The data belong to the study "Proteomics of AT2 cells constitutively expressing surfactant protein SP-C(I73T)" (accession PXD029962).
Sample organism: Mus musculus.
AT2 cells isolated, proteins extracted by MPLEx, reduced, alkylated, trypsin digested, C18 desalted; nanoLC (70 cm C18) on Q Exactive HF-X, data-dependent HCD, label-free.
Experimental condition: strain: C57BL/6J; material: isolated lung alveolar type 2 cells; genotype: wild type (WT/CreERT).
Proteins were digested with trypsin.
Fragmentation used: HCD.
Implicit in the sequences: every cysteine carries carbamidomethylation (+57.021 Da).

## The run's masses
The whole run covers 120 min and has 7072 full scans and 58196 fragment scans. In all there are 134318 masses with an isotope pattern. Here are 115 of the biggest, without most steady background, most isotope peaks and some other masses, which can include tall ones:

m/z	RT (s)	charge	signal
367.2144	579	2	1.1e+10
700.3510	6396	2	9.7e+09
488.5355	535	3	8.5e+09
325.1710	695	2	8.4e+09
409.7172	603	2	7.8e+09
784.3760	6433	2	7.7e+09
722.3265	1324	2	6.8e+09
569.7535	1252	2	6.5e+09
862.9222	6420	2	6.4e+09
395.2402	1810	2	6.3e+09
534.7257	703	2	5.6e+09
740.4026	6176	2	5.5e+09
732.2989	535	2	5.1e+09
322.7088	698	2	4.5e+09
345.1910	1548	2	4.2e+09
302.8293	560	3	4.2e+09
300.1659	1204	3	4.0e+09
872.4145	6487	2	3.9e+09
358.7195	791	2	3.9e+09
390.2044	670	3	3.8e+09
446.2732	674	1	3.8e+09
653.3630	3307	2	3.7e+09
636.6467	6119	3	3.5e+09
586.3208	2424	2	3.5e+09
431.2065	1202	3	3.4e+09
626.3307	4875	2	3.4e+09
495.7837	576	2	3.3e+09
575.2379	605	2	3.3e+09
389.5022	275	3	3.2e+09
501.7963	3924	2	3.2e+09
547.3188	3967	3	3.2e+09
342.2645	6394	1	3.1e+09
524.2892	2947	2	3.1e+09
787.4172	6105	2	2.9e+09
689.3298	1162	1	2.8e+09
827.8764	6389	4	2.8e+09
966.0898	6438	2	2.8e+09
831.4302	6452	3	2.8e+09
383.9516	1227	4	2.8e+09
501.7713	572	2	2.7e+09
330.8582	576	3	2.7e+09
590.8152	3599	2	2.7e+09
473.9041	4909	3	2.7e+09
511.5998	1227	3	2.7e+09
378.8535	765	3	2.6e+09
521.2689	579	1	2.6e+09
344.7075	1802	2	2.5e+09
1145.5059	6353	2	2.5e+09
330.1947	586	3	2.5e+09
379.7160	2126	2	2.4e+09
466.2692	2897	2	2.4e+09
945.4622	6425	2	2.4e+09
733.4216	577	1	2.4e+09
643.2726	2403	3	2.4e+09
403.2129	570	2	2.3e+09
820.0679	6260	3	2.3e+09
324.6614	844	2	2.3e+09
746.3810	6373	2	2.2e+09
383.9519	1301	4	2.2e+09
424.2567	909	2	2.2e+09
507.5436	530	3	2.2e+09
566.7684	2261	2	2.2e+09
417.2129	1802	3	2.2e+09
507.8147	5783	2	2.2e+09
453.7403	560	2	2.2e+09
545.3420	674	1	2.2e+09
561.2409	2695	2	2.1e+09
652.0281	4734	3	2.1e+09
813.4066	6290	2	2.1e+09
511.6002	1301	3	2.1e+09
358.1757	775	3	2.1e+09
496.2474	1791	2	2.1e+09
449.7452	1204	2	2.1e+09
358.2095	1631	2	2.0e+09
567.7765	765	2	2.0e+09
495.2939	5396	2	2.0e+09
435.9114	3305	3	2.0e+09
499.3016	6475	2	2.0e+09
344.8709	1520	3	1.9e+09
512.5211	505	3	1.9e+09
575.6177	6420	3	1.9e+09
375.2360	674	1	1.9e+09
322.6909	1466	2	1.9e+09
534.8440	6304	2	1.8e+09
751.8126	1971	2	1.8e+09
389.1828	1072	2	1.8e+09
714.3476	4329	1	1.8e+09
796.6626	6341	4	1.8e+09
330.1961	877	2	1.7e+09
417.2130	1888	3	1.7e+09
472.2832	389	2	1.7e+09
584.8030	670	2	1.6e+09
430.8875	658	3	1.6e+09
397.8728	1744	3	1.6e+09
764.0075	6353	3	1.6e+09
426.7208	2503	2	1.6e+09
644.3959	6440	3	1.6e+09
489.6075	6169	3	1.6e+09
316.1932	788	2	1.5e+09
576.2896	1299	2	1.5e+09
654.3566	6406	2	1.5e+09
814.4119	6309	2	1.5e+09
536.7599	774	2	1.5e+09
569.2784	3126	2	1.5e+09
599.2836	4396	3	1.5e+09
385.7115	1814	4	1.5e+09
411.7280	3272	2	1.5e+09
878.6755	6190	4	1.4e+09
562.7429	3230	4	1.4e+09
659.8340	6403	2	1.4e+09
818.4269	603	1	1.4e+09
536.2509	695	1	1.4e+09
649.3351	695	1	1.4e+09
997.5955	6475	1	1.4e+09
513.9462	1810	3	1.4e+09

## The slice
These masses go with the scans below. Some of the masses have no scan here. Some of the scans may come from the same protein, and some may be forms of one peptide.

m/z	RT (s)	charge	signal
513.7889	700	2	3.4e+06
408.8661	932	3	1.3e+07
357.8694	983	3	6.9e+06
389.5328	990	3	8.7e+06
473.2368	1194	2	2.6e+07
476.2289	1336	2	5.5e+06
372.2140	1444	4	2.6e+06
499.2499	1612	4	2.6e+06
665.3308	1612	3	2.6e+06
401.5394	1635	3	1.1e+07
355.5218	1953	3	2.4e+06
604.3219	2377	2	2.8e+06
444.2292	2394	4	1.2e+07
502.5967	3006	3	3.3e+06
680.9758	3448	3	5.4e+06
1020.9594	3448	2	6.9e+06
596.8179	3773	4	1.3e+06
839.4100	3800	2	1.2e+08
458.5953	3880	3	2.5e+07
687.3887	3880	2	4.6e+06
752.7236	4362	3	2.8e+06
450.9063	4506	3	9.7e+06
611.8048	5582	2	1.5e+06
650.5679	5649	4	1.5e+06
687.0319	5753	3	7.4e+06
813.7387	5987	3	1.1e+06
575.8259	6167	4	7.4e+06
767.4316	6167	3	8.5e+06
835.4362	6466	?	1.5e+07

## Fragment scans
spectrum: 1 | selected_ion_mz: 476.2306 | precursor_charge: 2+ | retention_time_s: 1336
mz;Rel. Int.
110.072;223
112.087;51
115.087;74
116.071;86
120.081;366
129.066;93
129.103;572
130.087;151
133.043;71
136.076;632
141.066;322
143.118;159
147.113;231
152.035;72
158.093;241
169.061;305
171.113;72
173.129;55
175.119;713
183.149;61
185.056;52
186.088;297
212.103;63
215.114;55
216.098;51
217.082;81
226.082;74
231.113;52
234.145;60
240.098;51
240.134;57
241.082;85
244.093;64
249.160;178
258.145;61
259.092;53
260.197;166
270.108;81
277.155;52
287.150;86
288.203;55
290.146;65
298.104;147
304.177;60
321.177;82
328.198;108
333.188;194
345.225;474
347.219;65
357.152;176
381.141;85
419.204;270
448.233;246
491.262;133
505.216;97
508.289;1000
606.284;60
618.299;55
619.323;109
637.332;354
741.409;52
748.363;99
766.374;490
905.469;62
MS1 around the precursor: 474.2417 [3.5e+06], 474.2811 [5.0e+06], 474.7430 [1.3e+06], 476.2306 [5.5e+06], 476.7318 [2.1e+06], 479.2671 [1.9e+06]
Assigned peaks:
112.087	R-NH3 immonium
136.076	Y immonium
143.118	int(GL-CO)
158.093	a2
169.061	b2-NH3
171.113	int(GL)
175.119	y1
186.088	b2
216.098	int(NE-CO)
226.082	int(NE-H2O)
241.082	int(EE-H2O)
244.093	int(NE)
259.092	int(EE)
288.203	y2
298.104	b3-NH3
328.198	y3-NH3
345.225	y3
491.262	y4-NH3
508.289	y4
619.323	y5-H2O
637.332	y5
748.363	y6-H2O
766.374	y6
Interpretation: ANEEYGLR 99%
From: Tight junction protein 2 (Tjp2, Q9Z0U1)

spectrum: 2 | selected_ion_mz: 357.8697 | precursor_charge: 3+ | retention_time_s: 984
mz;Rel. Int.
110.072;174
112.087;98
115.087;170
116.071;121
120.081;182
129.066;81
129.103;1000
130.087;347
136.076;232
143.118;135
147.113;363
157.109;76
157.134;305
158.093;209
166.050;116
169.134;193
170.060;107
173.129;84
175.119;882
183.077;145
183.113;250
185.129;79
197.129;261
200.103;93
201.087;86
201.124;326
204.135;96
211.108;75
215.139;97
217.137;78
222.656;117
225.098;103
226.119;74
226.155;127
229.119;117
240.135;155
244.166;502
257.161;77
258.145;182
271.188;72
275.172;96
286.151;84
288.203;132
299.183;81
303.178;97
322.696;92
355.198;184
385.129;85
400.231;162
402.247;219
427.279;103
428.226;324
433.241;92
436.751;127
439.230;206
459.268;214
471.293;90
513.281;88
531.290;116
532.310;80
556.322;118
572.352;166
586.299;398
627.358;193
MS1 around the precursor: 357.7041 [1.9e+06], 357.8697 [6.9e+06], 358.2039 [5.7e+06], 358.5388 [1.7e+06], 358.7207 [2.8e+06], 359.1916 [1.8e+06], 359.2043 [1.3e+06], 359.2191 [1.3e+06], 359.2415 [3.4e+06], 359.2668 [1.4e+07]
Assigned peaks:
112.087	R-NH3 immonium
157.109	y1-H2O
158.093	y1-NH3
175.119	y1
271.188	a3
286.151	y2-NH3
299.183	b3
303.178	y2
400.231	a4
402.247	y3
428.226	b4
513.281	y4-H2O
531.290	y4
Interpretation: RAAELEVQR 99%
From: Periplakin (Ppl, Q9R269)

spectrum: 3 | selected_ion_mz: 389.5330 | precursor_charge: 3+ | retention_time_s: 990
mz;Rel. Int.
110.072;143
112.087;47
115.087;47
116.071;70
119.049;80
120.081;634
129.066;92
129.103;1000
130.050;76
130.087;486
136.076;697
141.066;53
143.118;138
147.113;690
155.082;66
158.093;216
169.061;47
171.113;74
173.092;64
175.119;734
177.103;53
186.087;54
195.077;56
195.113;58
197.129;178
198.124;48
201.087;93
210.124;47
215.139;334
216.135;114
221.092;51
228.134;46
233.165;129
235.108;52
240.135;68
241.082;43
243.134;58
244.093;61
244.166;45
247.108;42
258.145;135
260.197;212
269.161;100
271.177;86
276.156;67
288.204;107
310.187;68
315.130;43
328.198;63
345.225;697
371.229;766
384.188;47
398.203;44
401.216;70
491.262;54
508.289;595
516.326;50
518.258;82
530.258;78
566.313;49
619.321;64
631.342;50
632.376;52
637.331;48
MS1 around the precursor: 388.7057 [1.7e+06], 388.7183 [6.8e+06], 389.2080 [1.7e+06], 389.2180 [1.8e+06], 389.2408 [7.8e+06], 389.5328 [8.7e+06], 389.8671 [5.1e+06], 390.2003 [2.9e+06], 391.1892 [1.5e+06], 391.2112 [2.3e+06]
Compared with scan 1, the neutral mass is about 215.13 Da heavier. The peaks in common include scan 1's y1, y2, y3, y4 and y5. Shifted by that mass: scan 1's b2 to 401.216 (b4 here).
Assigned peaks:
112.087	R-NH3 immonium
136.076	Y immonium
158.093	y1-NH3
175.119	y1
198.124	b2-H2O
216.135	b2
269.161	b3-H2O
271.177	y2-NH3
288.204	y2
315.130	int(ANE)
328.198	y3-NH3
345.225	y3
384.188	b4-NH3
401.216	b4
491.262	y4-NH3
508.289	y4
530.258	b5
619.321	y5-H2O
637.331	y5
Interpretation: SKANEEYGLR 98%
From: Tight junction protein 2 (Tjp2, Q9Z0U1)

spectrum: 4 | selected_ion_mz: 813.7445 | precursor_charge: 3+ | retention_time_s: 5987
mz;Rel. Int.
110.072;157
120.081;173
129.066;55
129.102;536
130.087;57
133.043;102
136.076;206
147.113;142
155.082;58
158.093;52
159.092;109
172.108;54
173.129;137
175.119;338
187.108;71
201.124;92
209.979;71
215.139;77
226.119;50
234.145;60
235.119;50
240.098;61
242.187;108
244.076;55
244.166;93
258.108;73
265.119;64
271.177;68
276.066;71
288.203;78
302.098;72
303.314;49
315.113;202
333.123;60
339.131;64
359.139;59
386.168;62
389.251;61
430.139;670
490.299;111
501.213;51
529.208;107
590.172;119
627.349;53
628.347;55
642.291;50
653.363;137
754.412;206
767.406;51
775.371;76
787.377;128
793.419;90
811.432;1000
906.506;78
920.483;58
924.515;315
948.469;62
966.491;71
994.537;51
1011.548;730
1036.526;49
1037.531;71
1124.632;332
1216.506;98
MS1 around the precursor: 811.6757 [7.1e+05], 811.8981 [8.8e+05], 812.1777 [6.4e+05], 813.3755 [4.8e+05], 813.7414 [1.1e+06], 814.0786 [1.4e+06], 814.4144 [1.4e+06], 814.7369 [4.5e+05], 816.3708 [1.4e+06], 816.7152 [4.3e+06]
Assigned peaks:
133.043	C(cam) immonium
136.076	Y immonium
155.082	int(PG)
158.093	y1-NH3
173.129	int(LS-CO)
175.119	y1
201.124	int(LS)
215.139	int(TI)
240.098	int(QE-H2O)
242.187	b2
258.108	int(QE)
265.119	int(TY)
271.177	y2-NH3
276.066	int(CD)
288.203	y2
315.113	int(CPG)
386.168	int(QQE)
389.251	y3
430.139	int(PGCD)
490.299	y4
529.208	int(PGCDV)
627.349	b5
642.291	int(PGCDVL)
653.363	y5
754.412	y6
787.377	b6
793.419	y7-H2O
811.432	y7
906.506	y8-H2O
924.515	y8
1011.548	y9
1124.632	y10
1216.506	b10
Interpretation: LKQQECPGCDVLSLGTYTTIR 99%
From: Alpha-1,6-mannosyl-glycoprotein 2-beta-N-acetylglucosaminyltransferase (Mgat2, Q921V5)

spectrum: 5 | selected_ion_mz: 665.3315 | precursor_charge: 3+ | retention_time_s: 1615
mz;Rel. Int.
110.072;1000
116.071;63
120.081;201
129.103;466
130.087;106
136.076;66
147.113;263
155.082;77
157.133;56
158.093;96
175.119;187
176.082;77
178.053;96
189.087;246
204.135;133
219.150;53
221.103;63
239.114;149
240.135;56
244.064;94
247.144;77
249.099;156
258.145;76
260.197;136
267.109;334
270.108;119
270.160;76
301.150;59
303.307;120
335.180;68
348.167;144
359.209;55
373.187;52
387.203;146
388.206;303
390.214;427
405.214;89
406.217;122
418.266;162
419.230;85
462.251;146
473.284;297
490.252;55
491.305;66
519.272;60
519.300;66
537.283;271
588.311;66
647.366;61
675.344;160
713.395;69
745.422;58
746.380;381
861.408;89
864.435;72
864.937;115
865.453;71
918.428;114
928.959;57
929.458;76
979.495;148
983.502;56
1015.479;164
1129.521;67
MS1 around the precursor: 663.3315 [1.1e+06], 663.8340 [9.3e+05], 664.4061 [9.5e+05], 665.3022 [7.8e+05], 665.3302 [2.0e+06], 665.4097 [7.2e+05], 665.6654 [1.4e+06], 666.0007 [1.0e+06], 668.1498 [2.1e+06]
Assigned peaks:
110.072	H immonium
155.082	int(PG)
158.093	y1-NH3
175.119	y1
239.114	a2
240.135	b4²⁺
249.099	b2-H2O
267.109	b2
270.108	int(PGD)
348.167	b3-H2O
473.284	y4
490.252	b8²⁺
588.311	y5
675.344	y6
746.380	y7
861.408	y8
864.435	y16²⁺
864.937	y16²⁺+i
865.453	b7
918.428	y9
928.959	y17²⁺
929.458	y17²⁺+i
979.495	b8
1015.479	y10
1129.521	y11
Interpretation: HEVLRTENPGDASDLQGR 99%
From: Periplakin (Ppl, Q9R269)

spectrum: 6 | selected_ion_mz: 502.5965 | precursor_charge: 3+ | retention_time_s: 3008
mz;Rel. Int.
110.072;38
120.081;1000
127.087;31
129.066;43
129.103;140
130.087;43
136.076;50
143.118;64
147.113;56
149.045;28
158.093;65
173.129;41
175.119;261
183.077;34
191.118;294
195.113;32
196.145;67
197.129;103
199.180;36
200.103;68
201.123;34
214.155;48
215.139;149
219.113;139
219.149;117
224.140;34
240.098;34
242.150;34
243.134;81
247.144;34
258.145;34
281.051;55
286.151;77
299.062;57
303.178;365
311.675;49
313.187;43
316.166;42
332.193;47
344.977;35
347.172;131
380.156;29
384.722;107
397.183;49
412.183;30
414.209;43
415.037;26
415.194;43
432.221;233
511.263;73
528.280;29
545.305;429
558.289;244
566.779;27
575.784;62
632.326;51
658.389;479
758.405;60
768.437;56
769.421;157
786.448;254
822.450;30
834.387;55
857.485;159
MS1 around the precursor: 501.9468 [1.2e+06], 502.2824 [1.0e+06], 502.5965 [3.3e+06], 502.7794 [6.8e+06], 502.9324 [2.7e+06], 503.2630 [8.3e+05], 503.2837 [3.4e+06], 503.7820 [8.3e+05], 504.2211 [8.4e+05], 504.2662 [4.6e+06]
Assigned peaks:
136.076	Y immonium
158.093	y1-NH3
175.119	y1
215.139	a2
243.134	b2
286.151	y2-NH3
303.178	y2
311.675	y4²⁺
511.263	y8²⁺
566.779	y9-H2O²⁺
575.784	y9²⁺
632.326	y10²⁺
834.387	y6-NH3
Interpretation: ELLEAVNDRYQR 99%
From: Protein PML (Pml, Q60953)

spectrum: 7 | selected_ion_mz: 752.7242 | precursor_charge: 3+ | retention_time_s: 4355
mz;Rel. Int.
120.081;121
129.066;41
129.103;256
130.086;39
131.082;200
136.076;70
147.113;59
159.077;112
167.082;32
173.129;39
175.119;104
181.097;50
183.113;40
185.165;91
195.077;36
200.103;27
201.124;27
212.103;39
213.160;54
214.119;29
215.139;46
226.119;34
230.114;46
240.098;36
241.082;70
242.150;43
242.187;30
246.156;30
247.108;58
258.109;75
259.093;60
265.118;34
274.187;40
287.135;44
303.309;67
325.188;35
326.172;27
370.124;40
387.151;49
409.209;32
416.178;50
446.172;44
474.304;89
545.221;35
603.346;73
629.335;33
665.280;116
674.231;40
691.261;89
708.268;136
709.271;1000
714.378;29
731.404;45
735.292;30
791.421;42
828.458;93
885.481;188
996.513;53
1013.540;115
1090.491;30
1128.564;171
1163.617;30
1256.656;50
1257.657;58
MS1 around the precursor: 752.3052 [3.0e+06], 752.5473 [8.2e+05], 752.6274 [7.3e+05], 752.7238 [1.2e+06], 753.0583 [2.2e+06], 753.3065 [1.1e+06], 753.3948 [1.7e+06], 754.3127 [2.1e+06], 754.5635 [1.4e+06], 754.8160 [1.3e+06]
Assigned peaks:
131.082	a2
159.077	b2
175.119	y1
274.187	y2
287.135	b3
387.151	int(QEE)
416.178	b4
474.304	y4
545.221	b5
603.346	y5
714.378	y6-NH3
731.404	y6
791.421	y14-NH3²⁺
828.458	y7
885.481	y8
996.513	y9-NH3
1013.540	y9
1128.564	y10
1256.656	y11
1257.657	y11+i
Interpretation: SAQEEIQTLKDQGPQESLVR 99%
From: Periplakin (Ppl, Q9R269)

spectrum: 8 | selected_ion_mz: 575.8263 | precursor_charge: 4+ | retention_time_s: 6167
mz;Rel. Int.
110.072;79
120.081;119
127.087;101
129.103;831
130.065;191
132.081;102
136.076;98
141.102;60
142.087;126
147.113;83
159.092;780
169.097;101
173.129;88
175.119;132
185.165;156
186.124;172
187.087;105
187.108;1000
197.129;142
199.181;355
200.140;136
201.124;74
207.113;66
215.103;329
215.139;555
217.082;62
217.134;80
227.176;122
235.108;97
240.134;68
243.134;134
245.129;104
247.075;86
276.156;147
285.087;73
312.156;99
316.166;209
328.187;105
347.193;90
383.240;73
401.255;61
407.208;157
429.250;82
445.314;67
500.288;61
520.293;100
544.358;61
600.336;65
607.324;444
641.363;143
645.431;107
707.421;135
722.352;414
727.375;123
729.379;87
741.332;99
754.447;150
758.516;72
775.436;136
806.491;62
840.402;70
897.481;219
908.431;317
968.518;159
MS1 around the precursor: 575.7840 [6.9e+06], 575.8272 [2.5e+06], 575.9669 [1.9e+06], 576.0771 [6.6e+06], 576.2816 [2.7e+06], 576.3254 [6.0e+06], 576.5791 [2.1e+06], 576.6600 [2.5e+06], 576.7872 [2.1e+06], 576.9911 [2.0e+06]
Assigned peaks:
120.081	F immonium
187.108	a2
215.103	b2
276.156	y2
328.187	b3
347.193	y3
775.436	y7
Interpretation: DVIIVDSGKIEVEKPFAIAKE 90%
From: Peptidyl-prolyl cis-trans isomerase B (Ppib, P24369)

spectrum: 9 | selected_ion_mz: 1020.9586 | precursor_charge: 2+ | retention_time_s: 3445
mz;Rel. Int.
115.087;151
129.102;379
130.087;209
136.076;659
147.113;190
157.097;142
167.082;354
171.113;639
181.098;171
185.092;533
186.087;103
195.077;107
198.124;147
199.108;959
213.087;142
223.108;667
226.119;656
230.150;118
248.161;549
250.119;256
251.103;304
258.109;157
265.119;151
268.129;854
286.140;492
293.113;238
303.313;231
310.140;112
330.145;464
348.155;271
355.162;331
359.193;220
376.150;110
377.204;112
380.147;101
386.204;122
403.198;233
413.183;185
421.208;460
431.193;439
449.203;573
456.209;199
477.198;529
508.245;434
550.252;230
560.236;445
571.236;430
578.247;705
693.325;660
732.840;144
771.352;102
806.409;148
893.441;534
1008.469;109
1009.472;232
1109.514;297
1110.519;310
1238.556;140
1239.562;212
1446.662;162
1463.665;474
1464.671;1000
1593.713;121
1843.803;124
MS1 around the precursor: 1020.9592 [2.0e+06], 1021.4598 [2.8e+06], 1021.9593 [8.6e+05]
Assigned peaks:
129.102	y1-H2O
130.087	y1-NH3
136.076	Y immonium
147.113	y1
157.097	int(PS-CO)
167.082	int(PS-H2O)
171.113	a2
181.098	b2-H2O
185.092	int(PS)
186.087	int(GQ)
198.124	int(PQ-CO)
199.108	b2
223.108	int(SY-CO)
226.119	int(PQ)
230.150	y2-H2O
248.161	y2
251.103	int(SY)
258.109	int(QE)
265.119	int(YE-CO)
268.129	b3-H2O
286.140	b3
293.113	int(YE)
330.145	int(PSY-H2O)
348.155	int(PSY)
355.162	int(EPQ)
359.193	y3-H2O
377.204	y3
380.147	int(SYE)
386.204	int(SLGQ)
421.208	a4
431.193	b4-H2O
449.203	b4
456.209	int(PQET)
477.198	int(PSYE)
508.245	y4
550.252	a5
560.236	b5-H2O
571.236	int(PQETD)
578.247	b5
693.325	y6
806.409	y7
893.441	y8
1008.469	y9
1109.514	y10
1110.519	y10+i
1238.556	y11
1239.562	y11+i
1463.665	y13
Interpretation: TPSYEPQETDSLGQMETK 99%
From: Periplakin (Ppl, Q9R269)

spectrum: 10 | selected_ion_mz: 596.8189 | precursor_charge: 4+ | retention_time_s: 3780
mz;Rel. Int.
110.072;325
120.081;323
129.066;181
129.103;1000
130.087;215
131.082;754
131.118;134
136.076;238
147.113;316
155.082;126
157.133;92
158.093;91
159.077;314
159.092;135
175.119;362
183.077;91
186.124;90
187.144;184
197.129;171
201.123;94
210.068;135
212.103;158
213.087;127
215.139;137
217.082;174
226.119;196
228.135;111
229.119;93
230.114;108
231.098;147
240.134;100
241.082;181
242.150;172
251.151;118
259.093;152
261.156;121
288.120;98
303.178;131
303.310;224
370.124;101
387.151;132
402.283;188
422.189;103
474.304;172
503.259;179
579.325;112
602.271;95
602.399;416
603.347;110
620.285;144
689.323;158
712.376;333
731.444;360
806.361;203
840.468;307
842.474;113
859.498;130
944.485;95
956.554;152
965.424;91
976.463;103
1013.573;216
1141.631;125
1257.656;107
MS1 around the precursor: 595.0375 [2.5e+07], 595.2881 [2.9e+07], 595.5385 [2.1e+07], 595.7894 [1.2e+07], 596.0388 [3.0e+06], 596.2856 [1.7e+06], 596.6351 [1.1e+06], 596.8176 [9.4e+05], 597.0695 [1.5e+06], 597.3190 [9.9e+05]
Relative to scan 7, the neutral mass is about 128.10 Da heavier. Shared peaks include that scan's b2. Shifted by that mass: that scan's y2 to 402.283 (y3 here), y4 to 602.399 (y5 here), y5 to 731.444 (y6 here), y6 to 859.498 (y7 here), y7 to 956.554 (y8 here).
Assigned peaks:
129.103	y1-H2O
130.087	y1-NH3
131.082	a2
147.113	y1
159.077	b2
387.151	int(QEE)
402.283	y3
602.399	y5
731.444	y6
842.474	y7-NH3
859.498	y7
956.554	y8
1013.573	y9
1141.631	y10
Interpretation: SAQEEIQTLKDQGPQESLVRK 90%
From: Periplakin (Ppl, Q9R269)

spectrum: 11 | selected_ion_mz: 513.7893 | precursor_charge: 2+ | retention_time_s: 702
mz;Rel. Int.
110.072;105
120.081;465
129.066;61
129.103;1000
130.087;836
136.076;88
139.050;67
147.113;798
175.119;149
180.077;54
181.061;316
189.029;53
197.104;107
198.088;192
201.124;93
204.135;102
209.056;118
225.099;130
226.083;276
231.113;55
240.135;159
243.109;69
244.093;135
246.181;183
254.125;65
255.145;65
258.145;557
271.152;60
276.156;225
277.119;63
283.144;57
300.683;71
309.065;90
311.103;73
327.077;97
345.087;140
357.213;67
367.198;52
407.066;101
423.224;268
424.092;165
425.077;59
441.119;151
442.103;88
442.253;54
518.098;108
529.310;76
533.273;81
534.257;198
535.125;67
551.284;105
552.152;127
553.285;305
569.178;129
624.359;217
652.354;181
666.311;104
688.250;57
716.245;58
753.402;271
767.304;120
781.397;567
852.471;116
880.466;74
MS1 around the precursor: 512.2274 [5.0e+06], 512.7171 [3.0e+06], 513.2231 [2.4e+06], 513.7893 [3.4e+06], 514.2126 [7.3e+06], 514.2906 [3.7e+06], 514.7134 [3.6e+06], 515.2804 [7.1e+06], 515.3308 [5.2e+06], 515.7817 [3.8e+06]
Assigned peaks:
129.103	y1-H2O
130.087	y1-NH3
147.113	y1
246.181	y2
254.125	b2-NH3
271.152	b2
357.213	y3-H2O
553.285	b5
624.359	a6
652.354	b6
753.402	a7
781.397	b7
852.471	a8
880.466	b8
Interpretation: NRGPQVEVK 99%
From: Periplakin (Ppl, Q9R269)

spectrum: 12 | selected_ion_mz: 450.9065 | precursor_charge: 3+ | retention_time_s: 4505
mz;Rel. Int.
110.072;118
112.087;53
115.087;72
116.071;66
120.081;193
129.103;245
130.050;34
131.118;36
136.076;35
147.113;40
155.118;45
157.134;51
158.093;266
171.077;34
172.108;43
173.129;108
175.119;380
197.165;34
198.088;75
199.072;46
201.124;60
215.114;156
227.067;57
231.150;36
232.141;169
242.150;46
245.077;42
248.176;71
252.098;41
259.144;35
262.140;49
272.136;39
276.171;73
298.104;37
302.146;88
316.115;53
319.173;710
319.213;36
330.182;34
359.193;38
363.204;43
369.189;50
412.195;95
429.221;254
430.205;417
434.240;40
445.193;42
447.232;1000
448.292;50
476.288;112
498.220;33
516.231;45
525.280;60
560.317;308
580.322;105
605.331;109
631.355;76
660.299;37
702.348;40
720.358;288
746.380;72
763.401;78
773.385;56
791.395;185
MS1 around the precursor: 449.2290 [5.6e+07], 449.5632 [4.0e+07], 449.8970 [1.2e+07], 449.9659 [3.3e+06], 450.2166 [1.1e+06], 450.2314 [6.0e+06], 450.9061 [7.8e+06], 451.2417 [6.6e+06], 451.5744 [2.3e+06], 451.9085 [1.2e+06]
Assigned peaks:
112.087	R-NH3 immonium
120.081	F immonium
158.093	y1-NH3
173.129	int(SI-CO)
175.119	y1
201.124	int(SI)
215.114	y2-NH3
227.067	int(ED-H2O)
232.141	y2
242.150	int(LQ)
245.077	int(ED)
248.176	a2
259.144	b2-NH3
276.171	b2
298.104	int(EDA-H2O)
302.146	y3-NH3
316.115	int(EDA)
319.173	y3
363.204	b3
429.221	y4-H2O
430.205	y4-NH3
445.193	int(SIED)
447.232	y4
448.292	a4
476.288	b4
560.317	y5
605.331	b5
631.355	y6
702.348	b6-H2O
720.358	b6
746.380	y7
763.401	a7
773.385	b7-H2O
791.395	b7
Interpretation: KFSIEDALQSGR 99%
From: Periplakin (Ppl, Q9R269)

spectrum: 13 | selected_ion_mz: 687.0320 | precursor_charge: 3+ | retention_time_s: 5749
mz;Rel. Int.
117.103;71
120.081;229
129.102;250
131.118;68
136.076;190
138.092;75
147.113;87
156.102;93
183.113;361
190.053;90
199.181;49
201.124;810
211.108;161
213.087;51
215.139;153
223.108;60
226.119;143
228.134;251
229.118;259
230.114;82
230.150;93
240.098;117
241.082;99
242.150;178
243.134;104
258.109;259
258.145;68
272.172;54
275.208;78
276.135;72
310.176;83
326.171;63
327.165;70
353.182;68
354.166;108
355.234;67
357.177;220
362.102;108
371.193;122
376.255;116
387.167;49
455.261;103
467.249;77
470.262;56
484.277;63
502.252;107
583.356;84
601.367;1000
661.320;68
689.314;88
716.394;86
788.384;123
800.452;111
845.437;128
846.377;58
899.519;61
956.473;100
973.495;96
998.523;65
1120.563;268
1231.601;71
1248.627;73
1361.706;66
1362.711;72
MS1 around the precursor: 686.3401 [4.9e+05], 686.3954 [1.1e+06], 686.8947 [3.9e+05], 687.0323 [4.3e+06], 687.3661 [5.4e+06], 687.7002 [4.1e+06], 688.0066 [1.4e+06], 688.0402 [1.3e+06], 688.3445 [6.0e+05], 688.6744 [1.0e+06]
Assigned peaks:
120.081	F immonium
129.102	y1-H2O
147.113	y1
201.124	a2
211.108	b2-H2O
213.087	int(DP)
215.139	int(EI-CO)
226.119	int(PQ)
228.134	int(VQ)
229.118	b2
230.114	int(QT)
230.150	int(TK)
240.098	int(QE-H2O)
242.150	int(LQ)
243.134	int(EI)
258.109	int(QE)
275.208	y2
276.135	int(QF)
310.176	b3-H2O
327.165	int(PQT)
353.182	int(QEI-H2O)
355.234	int(ILQ)
357.177	int(VQE)
371.193	int(QEI)
376.255	y3
455.261	int(PQTK)
470.262	int(VQEI)
484.277	int(QEIL)
583.356	y5-H2O
601.367	y5
716.394	y6
845.437	y7
956.473	y8-NH3
973.495	y8
1120.563	y9
1231.601	y10-NH3
1248.627	y10
1361.706	y11
1362.711	y11+i
Interpretation: EVVQEILQFQEDPQTKK 99%
From: Periplakin (Ppl, Q9R269)

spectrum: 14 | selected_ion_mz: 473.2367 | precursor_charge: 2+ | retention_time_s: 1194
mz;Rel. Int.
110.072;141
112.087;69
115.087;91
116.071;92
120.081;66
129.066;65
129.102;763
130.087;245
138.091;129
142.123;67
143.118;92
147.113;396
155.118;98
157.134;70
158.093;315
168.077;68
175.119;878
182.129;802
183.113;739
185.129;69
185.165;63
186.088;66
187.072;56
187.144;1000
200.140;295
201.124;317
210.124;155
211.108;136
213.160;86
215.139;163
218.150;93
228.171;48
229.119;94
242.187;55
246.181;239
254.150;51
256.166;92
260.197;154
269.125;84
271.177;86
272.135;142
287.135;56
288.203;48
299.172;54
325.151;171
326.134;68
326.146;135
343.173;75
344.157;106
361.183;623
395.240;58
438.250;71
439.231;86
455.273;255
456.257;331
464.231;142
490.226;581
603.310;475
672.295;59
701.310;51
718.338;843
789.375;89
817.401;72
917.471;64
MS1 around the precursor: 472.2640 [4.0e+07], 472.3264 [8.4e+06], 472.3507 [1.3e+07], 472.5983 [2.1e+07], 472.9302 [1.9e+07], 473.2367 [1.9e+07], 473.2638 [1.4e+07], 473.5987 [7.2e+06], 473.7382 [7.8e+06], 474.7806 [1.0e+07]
Assigned peaks:
112.087	R-NH3 immonium
158.093	y1-NH3
175.119	y1
200.140	a2
210.124	b2-H2O
211.108	b2-NH3
287.135	y2-NH3
325.151	b3-H2O
326.134	b3-NH3
343.173	y3-H2O
344.157	y3-NH3
361.183	y3
464.231	prec-H2O²⁺
490.226	y4
603.310	y5
701.310	y6-NH3
718.338	y6
817.401	y7
Interpretation: QVDLEGER 99%
From: Periplakin (Ppl, Q9R269)

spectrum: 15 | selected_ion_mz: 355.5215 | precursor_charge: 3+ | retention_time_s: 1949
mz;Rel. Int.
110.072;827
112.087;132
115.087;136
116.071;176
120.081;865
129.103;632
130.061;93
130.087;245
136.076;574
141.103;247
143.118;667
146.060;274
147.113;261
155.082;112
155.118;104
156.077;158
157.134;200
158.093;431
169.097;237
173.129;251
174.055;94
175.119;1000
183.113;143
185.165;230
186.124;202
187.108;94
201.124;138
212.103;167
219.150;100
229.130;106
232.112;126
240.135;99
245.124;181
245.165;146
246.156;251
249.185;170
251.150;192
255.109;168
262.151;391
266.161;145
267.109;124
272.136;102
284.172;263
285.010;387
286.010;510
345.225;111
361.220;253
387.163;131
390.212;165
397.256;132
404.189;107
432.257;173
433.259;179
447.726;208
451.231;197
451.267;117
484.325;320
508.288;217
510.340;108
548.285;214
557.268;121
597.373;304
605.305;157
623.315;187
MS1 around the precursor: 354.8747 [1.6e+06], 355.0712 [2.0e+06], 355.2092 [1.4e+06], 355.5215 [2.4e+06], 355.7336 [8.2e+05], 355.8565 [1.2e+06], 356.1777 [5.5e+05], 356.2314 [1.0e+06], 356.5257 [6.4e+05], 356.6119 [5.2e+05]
Assigned peaks:
112.087	R-NH3 immonium
120.081	F immonium
143.118	a2
158.093	y1-NH3
175.119	y1
245.124	y2-NH3
262.151	y2
361.220	y3
387.163	int(DRD)
390.212	y6²⁺
447.726	y7²⁺
508.288	y4
557.268	b5
605.305	y5-H2O
623.315	y5
Interpretation: GLDRDFVSR 99%
From: Tight junction protein 2 (Tjp2, Q9Z0U1)

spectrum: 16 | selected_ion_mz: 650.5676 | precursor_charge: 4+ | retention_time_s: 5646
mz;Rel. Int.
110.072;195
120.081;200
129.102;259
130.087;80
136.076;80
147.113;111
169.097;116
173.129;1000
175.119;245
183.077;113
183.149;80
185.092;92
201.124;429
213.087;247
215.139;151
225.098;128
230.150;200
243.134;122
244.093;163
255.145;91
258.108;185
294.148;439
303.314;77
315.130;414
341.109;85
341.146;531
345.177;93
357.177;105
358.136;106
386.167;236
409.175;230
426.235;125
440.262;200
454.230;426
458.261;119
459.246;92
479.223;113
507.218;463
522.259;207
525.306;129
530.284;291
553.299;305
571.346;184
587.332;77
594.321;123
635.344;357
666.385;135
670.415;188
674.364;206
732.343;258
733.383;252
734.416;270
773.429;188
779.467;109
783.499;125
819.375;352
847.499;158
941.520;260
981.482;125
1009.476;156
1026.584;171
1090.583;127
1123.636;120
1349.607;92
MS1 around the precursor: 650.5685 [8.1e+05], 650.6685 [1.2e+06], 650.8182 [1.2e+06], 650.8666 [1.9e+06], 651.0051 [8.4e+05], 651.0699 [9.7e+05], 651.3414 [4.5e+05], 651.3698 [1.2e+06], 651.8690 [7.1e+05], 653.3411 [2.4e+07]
Assigned peaks:
110.072	H immonium
120.081	F immonium
173.129	a2
175.119	y1
201.124	b2
357.177	int(LEN)
358.136	int(NDQ)
459.246	y3
530.284	y4
732.343	y6
819.375	y7
1349.607	y12
Interpretation: SLLENDQLLSHSSQDLSSDAFHR 90%
From: Tuftelin-interacting protein 11 (Tfip11, Q9ERA6)
Another precursor seems to contribute: IPDQLVILDM[+15.9949]K (2+), giving y1 147.113, y2 294.148, y3 409.175, b4 454.230, y4 522.259, y5 635.344, b6 666.385, y6 734.416, b7 779.467, y7 847.499, y9 1090.583

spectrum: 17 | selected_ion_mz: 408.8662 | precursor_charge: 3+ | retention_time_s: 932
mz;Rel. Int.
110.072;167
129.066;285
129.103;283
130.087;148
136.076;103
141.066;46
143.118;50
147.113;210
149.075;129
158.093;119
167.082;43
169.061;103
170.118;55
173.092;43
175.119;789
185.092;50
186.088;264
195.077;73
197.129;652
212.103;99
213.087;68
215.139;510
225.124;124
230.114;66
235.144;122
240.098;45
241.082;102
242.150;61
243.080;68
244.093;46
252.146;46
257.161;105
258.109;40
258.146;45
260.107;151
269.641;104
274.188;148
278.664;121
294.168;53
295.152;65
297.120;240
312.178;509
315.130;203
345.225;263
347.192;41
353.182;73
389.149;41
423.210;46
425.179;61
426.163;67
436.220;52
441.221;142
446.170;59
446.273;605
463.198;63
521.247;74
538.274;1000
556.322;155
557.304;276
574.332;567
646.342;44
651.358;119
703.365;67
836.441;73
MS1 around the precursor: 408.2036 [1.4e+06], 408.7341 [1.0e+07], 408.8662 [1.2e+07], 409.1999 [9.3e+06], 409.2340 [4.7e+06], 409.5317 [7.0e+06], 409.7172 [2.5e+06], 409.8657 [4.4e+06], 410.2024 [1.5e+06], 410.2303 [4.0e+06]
Assigned peaks:
110.072	H immonium
158.093	y1-NH3
175.119	y1
243.080	b2-NH3
260.107	b2
269.641	y4²⁺
294.168	y2-H2O
295.152	y2-NH3
297.120	int(QEG-H2O)
312.178	y2
315.130	int(QEG)
389.149	b3
423.210	y3-H2O
441.221	y3
446.170	b4
521.247	y4-NH3
538.274	y4
651.358	y5
836.441	y7
Interpretation: MQEGQLPEHR 99%
From: Periplakin (Ppl, Q9R269)

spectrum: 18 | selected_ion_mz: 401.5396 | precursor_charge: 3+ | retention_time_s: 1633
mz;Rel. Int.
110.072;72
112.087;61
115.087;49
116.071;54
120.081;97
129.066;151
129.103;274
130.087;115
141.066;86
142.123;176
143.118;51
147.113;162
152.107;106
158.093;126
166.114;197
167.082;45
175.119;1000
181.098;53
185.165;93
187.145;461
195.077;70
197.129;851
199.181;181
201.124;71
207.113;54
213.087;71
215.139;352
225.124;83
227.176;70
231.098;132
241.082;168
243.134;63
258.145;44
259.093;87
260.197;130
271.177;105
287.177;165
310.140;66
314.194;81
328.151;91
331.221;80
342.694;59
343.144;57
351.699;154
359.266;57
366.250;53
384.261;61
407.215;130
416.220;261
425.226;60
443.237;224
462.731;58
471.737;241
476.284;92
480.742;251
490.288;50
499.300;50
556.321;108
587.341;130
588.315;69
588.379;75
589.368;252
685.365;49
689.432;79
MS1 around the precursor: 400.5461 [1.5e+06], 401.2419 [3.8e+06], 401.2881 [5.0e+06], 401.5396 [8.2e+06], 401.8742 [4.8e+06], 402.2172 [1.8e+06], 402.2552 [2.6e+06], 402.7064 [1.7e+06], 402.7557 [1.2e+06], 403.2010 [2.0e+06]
Assigned peaks:
112.087	R-NH3 immonium
158.093	y1-NH3
166.114	y2²⁺
175.119	y1
215.139	a2
225.124	b2-H2O
243.134	b2
287.177	y4²⁺
314.194	y2-NH3
331.221	y2
342.694	y5-H2O²⁺
351.699	y5²⁺
407.215	y6-H2O²⁺
416.220	y6²⁺
443.237	y3-NH3
471.737	y7-H2O²⁺
480.742	y7²⁺
556.321	y4-NH3
685.365	y5-NH3
Interpretation: ELEEEIERR 99%
From: Periplakin (Ppl, Q9R269)

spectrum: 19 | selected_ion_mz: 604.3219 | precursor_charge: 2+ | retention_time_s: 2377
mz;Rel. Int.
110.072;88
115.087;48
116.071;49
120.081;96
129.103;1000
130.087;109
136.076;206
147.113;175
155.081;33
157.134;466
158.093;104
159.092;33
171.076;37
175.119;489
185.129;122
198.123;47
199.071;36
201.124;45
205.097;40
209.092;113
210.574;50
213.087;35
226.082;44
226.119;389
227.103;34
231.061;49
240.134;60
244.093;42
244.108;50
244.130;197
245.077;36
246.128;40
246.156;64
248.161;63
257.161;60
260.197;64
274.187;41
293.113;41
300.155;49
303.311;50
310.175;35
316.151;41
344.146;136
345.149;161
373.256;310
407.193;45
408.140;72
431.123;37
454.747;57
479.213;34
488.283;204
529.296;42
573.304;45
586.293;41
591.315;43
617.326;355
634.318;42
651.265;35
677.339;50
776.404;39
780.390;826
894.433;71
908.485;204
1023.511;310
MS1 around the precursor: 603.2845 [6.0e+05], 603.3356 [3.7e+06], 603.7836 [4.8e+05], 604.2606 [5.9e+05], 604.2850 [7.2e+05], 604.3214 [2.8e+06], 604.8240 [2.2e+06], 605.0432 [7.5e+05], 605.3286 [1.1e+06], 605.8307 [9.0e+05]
Assigned peaks:
136.076	Y immonium
157.134	a2
158.093	y1-NH3
175.119	y1
185.129	b2
244.130	int(DK)
245.077	int(ED)
257.161	y2-NH3
274.187	y2
293.113	int(YE)
300.155	b3
344.146	int(EDV)
373.256	y3
407.193	int(DKY)
408.140	int(YED)
454.747	y7²⁺
488.283	y4
573.304	b5-H2O
591.315	b5
617.326	y5
780.390	y6
908.485	y7
1023.511	y8
Interpretation: ALDKYEDVVR 99%
From: Periplakin (Ppl, Q9R269)

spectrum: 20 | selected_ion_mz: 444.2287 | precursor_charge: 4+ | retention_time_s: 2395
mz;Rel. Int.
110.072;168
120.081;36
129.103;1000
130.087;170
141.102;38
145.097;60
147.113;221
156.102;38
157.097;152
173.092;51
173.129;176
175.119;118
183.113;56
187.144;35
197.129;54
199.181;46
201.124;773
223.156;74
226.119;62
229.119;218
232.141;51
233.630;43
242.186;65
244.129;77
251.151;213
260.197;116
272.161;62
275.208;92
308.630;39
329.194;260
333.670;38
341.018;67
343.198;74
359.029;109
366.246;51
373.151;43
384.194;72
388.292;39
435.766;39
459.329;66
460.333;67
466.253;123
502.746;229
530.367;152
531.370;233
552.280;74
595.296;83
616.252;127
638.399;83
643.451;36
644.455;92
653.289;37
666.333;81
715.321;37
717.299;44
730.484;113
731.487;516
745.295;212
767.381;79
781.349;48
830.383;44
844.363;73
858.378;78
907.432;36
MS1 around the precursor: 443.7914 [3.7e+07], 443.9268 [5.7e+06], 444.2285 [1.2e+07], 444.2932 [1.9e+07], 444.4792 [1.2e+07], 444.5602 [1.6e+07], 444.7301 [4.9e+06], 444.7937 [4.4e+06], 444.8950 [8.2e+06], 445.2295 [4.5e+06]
Assigned peaks:
110.072	H immonium
175.119	y1
223.156	a2
232.141	y2
233.630	y4²⁺
251.151	b2
329.194	y3
333.670	y6²⁺
384.194	y7²⁺
466.253	y4
595.296	y5
653.289	b6
666.333	y6
767.381	y7
781.349	b7
Interpretation: LHTEGDQLLTAEHPGR 99%
From: Periplakin (Ppl, Q9R269)

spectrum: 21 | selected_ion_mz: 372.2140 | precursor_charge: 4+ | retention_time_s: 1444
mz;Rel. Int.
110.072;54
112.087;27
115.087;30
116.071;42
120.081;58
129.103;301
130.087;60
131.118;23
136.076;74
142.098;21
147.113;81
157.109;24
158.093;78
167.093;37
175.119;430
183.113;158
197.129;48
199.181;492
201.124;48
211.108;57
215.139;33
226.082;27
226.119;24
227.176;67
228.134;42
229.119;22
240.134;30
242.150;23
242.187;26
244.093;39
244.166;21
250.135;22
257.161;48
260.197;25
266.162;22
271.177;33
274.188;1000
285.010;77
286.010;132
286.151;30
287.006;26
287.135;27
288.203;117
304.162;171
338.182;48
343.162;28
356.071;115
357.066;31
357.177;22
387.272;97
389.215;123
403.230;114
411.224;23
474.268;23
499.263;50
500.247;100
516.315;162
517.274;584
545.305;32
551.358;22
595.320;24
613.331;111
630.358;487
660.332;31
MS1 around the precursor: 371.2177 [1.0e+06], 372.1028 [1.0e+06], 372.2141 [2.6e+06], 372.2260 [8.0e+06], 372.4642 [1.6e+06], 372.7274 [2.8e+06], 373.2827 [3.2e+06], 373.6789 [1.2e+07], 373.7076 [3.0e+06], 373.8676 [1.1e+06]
Assigned peaks:
112.087	R-NH3 immonium
157.109	y1-H2O
158.093	y1-NH3
175.119	y1
201.124	a2
211.108	b2-H2O
229.119	b2
286.151	y2-H2O
287.135	y2-NH3
304.162	y2
403.230	y3
474.268	y4
545.305	y5
551.358	b5-H2O
660.332	y6
Interpretation: EVLKVEKDAAVER 99%
From: Periplakin (Ppl, Q9R269)

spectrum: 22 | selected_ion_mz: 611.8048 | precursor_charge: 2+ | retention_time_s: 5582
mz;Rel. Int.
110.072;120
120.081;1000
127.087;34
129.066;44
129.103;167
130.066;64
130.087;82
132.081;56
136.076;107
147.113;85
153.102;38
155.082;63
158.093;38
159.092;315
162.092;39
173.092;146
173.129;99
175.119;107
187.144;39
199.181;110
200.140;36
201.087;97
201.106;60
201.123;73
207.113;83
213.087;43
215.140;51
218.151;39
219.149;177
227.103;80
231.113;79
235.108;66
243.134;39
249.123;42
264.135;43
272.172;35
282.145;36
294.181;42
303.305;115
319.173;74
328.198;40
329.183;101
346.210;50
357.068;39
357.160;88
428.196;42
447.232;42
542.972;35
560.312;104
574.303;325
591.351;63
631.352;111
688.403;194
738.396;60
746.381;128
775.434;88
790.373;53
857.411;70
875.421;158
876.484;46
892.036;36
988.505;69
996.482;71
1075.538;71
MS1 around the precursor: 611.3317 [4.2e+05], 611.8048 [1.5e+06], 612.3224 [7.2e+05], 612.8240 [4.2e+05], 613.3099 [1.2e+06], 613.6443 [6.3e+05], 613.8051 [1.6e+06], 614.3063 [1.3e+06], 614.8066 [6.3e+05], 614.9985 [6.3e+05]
Relative to scan 12, the neutral mass is about 128.10 Da lighter. Recurring here: scan 12's y1, y3, y4, y5, y6 and y7. Shifted by that mass: scan 12's b3 to 235.108 (b2 here).
Assigned peaks:
120.081	F immonium
158.093	y1-NH3
175.119	y1
207.113	a2
235.108	b2
319.173	y3
329.183	int(LQS)
447.232	y4
560.312	y5
631.352	y6
746.381	y7
857.411	y8-H2O
875.421	y8
988.505	y9
1075.538	y10
Interpretation: FSIEDALQSGR 90%
From: Periplakin (Ppl, Q9R269)

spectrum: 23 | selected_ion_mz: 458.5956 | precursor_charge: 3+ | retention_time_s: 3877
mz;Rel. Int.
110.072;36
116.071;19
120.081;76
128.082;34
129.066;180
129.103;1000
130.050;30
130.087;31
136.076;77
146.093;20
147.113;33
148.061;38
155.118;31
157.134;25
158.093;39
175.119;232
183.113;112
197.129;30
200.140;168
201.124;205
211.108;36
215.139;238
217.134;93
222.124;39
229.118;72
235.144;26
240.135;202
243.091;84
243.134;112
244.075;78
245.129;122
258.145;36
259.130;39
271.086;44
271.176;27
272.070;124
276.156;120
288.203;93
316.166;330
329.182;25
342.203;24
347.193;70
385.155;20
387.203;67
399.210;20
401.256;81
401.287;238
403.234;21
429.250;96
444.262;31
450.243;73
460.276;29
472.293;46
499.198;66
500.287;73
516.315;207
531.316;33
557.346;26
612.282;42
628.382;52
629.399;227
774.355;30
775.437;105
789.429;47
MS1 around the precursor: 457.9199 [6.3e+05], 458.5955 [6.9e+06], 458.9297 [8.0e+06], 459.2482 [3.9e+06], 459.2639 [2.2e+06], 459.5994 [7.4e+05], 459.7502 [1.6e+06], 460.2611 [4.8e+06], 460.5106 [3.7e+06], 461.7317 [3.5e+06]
Relative to scan 8, this peptide measures about 926.51 Da lighter. Shared peaks include that scan's y2, y3 and y7.
Assigned peaks:
120.081	F immonium
130.050	y1-H2O
148.061	y1
215.139	a2
243.134	b2
258.145	y2-H2O
259.130	y2-NH3
276.156	y2
329.182	y3-H2O
342.203	b3
347.193	y3
460.276	y4
531.316	y5
775.437	y7
Interpretation: IEVEKPFAIAKE 99%
From: Peptidyl-prolyl cis-trans isomerase B (Ppib, P24369)
Another precursor seems to contribute: QCLDLLR (2+), giving y1 175.119, y2 288.203, y3 401.287, y4 516.315, y5 629.399, y6 789.429

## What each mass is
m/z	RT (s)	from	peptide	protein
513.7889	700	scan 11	NRGPQVEVK	Ppl
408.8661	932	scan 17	MQEGQLPEHR	Ppl
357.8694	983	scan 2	RAAELEVQR	Ppl
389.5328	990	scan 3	SKANEEYGLR	Tjp2
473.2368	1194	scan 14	QVDLEGER	Ppl
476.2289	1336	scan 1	ANEEYGLR	Tjp2
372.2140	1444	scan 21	EVLKVEKDAAVER	Ppl
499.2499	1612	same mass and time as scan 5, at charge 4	HEVLRTENPGDASDLQGR	Ppl
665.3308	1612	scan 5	HEVLRTENPGDASDLQGR	Ppl
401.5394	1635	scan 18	ELEEEIERR	Ppl
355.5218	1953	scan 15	GLDRDFVSR	Tjp2
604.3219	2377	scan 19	ALDKYEDVVR	Ppl
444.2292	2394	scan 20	LHTEGDQLLTAEHPGR	Ppl
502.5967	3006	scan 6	ELLEAVNDRYQR	Pml
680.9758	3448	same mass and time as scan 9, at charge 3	TPSYEPQETDSLGQMETK	Ppl
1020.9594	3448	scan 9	TPSYEPQETDSLGQMETK	Ppl
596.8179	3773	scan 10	SAQEEIQTLKDQGPQESLVRK	Ppl
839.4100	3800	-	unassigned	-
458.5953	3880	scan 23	IEVEKPFAIAKE	Ppib
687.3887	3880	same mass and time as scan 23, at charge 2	IEVEKPFAIAKE	Ppib
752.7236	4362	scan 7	SAQEEIQTLKDQGPQESLVR	Ppl
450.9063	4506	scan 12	KFSIEDALQSGR	Ppl
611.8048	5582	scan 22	FSIEDALQSGR	Ppl
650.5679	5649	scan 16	SLLENDQLLSHSSQDLSSDAFHR	Tfip11
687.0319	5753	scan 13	EVVQEILQFQEDPQTKK	Ppl
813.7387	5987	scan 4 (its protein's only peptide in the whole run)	LKQQECPGCDVLSLGTYTTIR	Mgat2 (rests on one peptide)
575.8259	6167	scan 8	DVIIVDSGKIEVEKPFAIAKE	Ppib
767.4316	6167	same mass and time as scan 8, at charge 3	DVIIVDSGKIEVEKPFAIAKE	Ppib
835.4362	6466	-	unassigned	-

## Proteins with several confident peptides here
- Scans 1, 3 and 15: 3 peptides of Tight junction protein 2 (Tjp2, Q9Z0U1). These scans cover residues 198-206 and 293-302 of its 1167 residues.
- Scans 2, 5, 7, 9, 10, 11, 12, 13, 14, 17, 18, 19, 20, 21 and 22: 15 peptides of Periplakin (Ppl, Q9R269). These scans cover residues 59-68, 271-286, 368-377, 486-503, 747-764, 896-904, 913-933, 1114-1126, 1219-1227, 1288-1304, 1320-1327, 1413-1421 and 1717-1728 of its 1755 residues.
- Scans 8 and 23: 2 peptides of Peptidyl-prolyl cis-trans isomerase B (Ppib, P24369). These scans cover residues 196-216 of its 216 residues.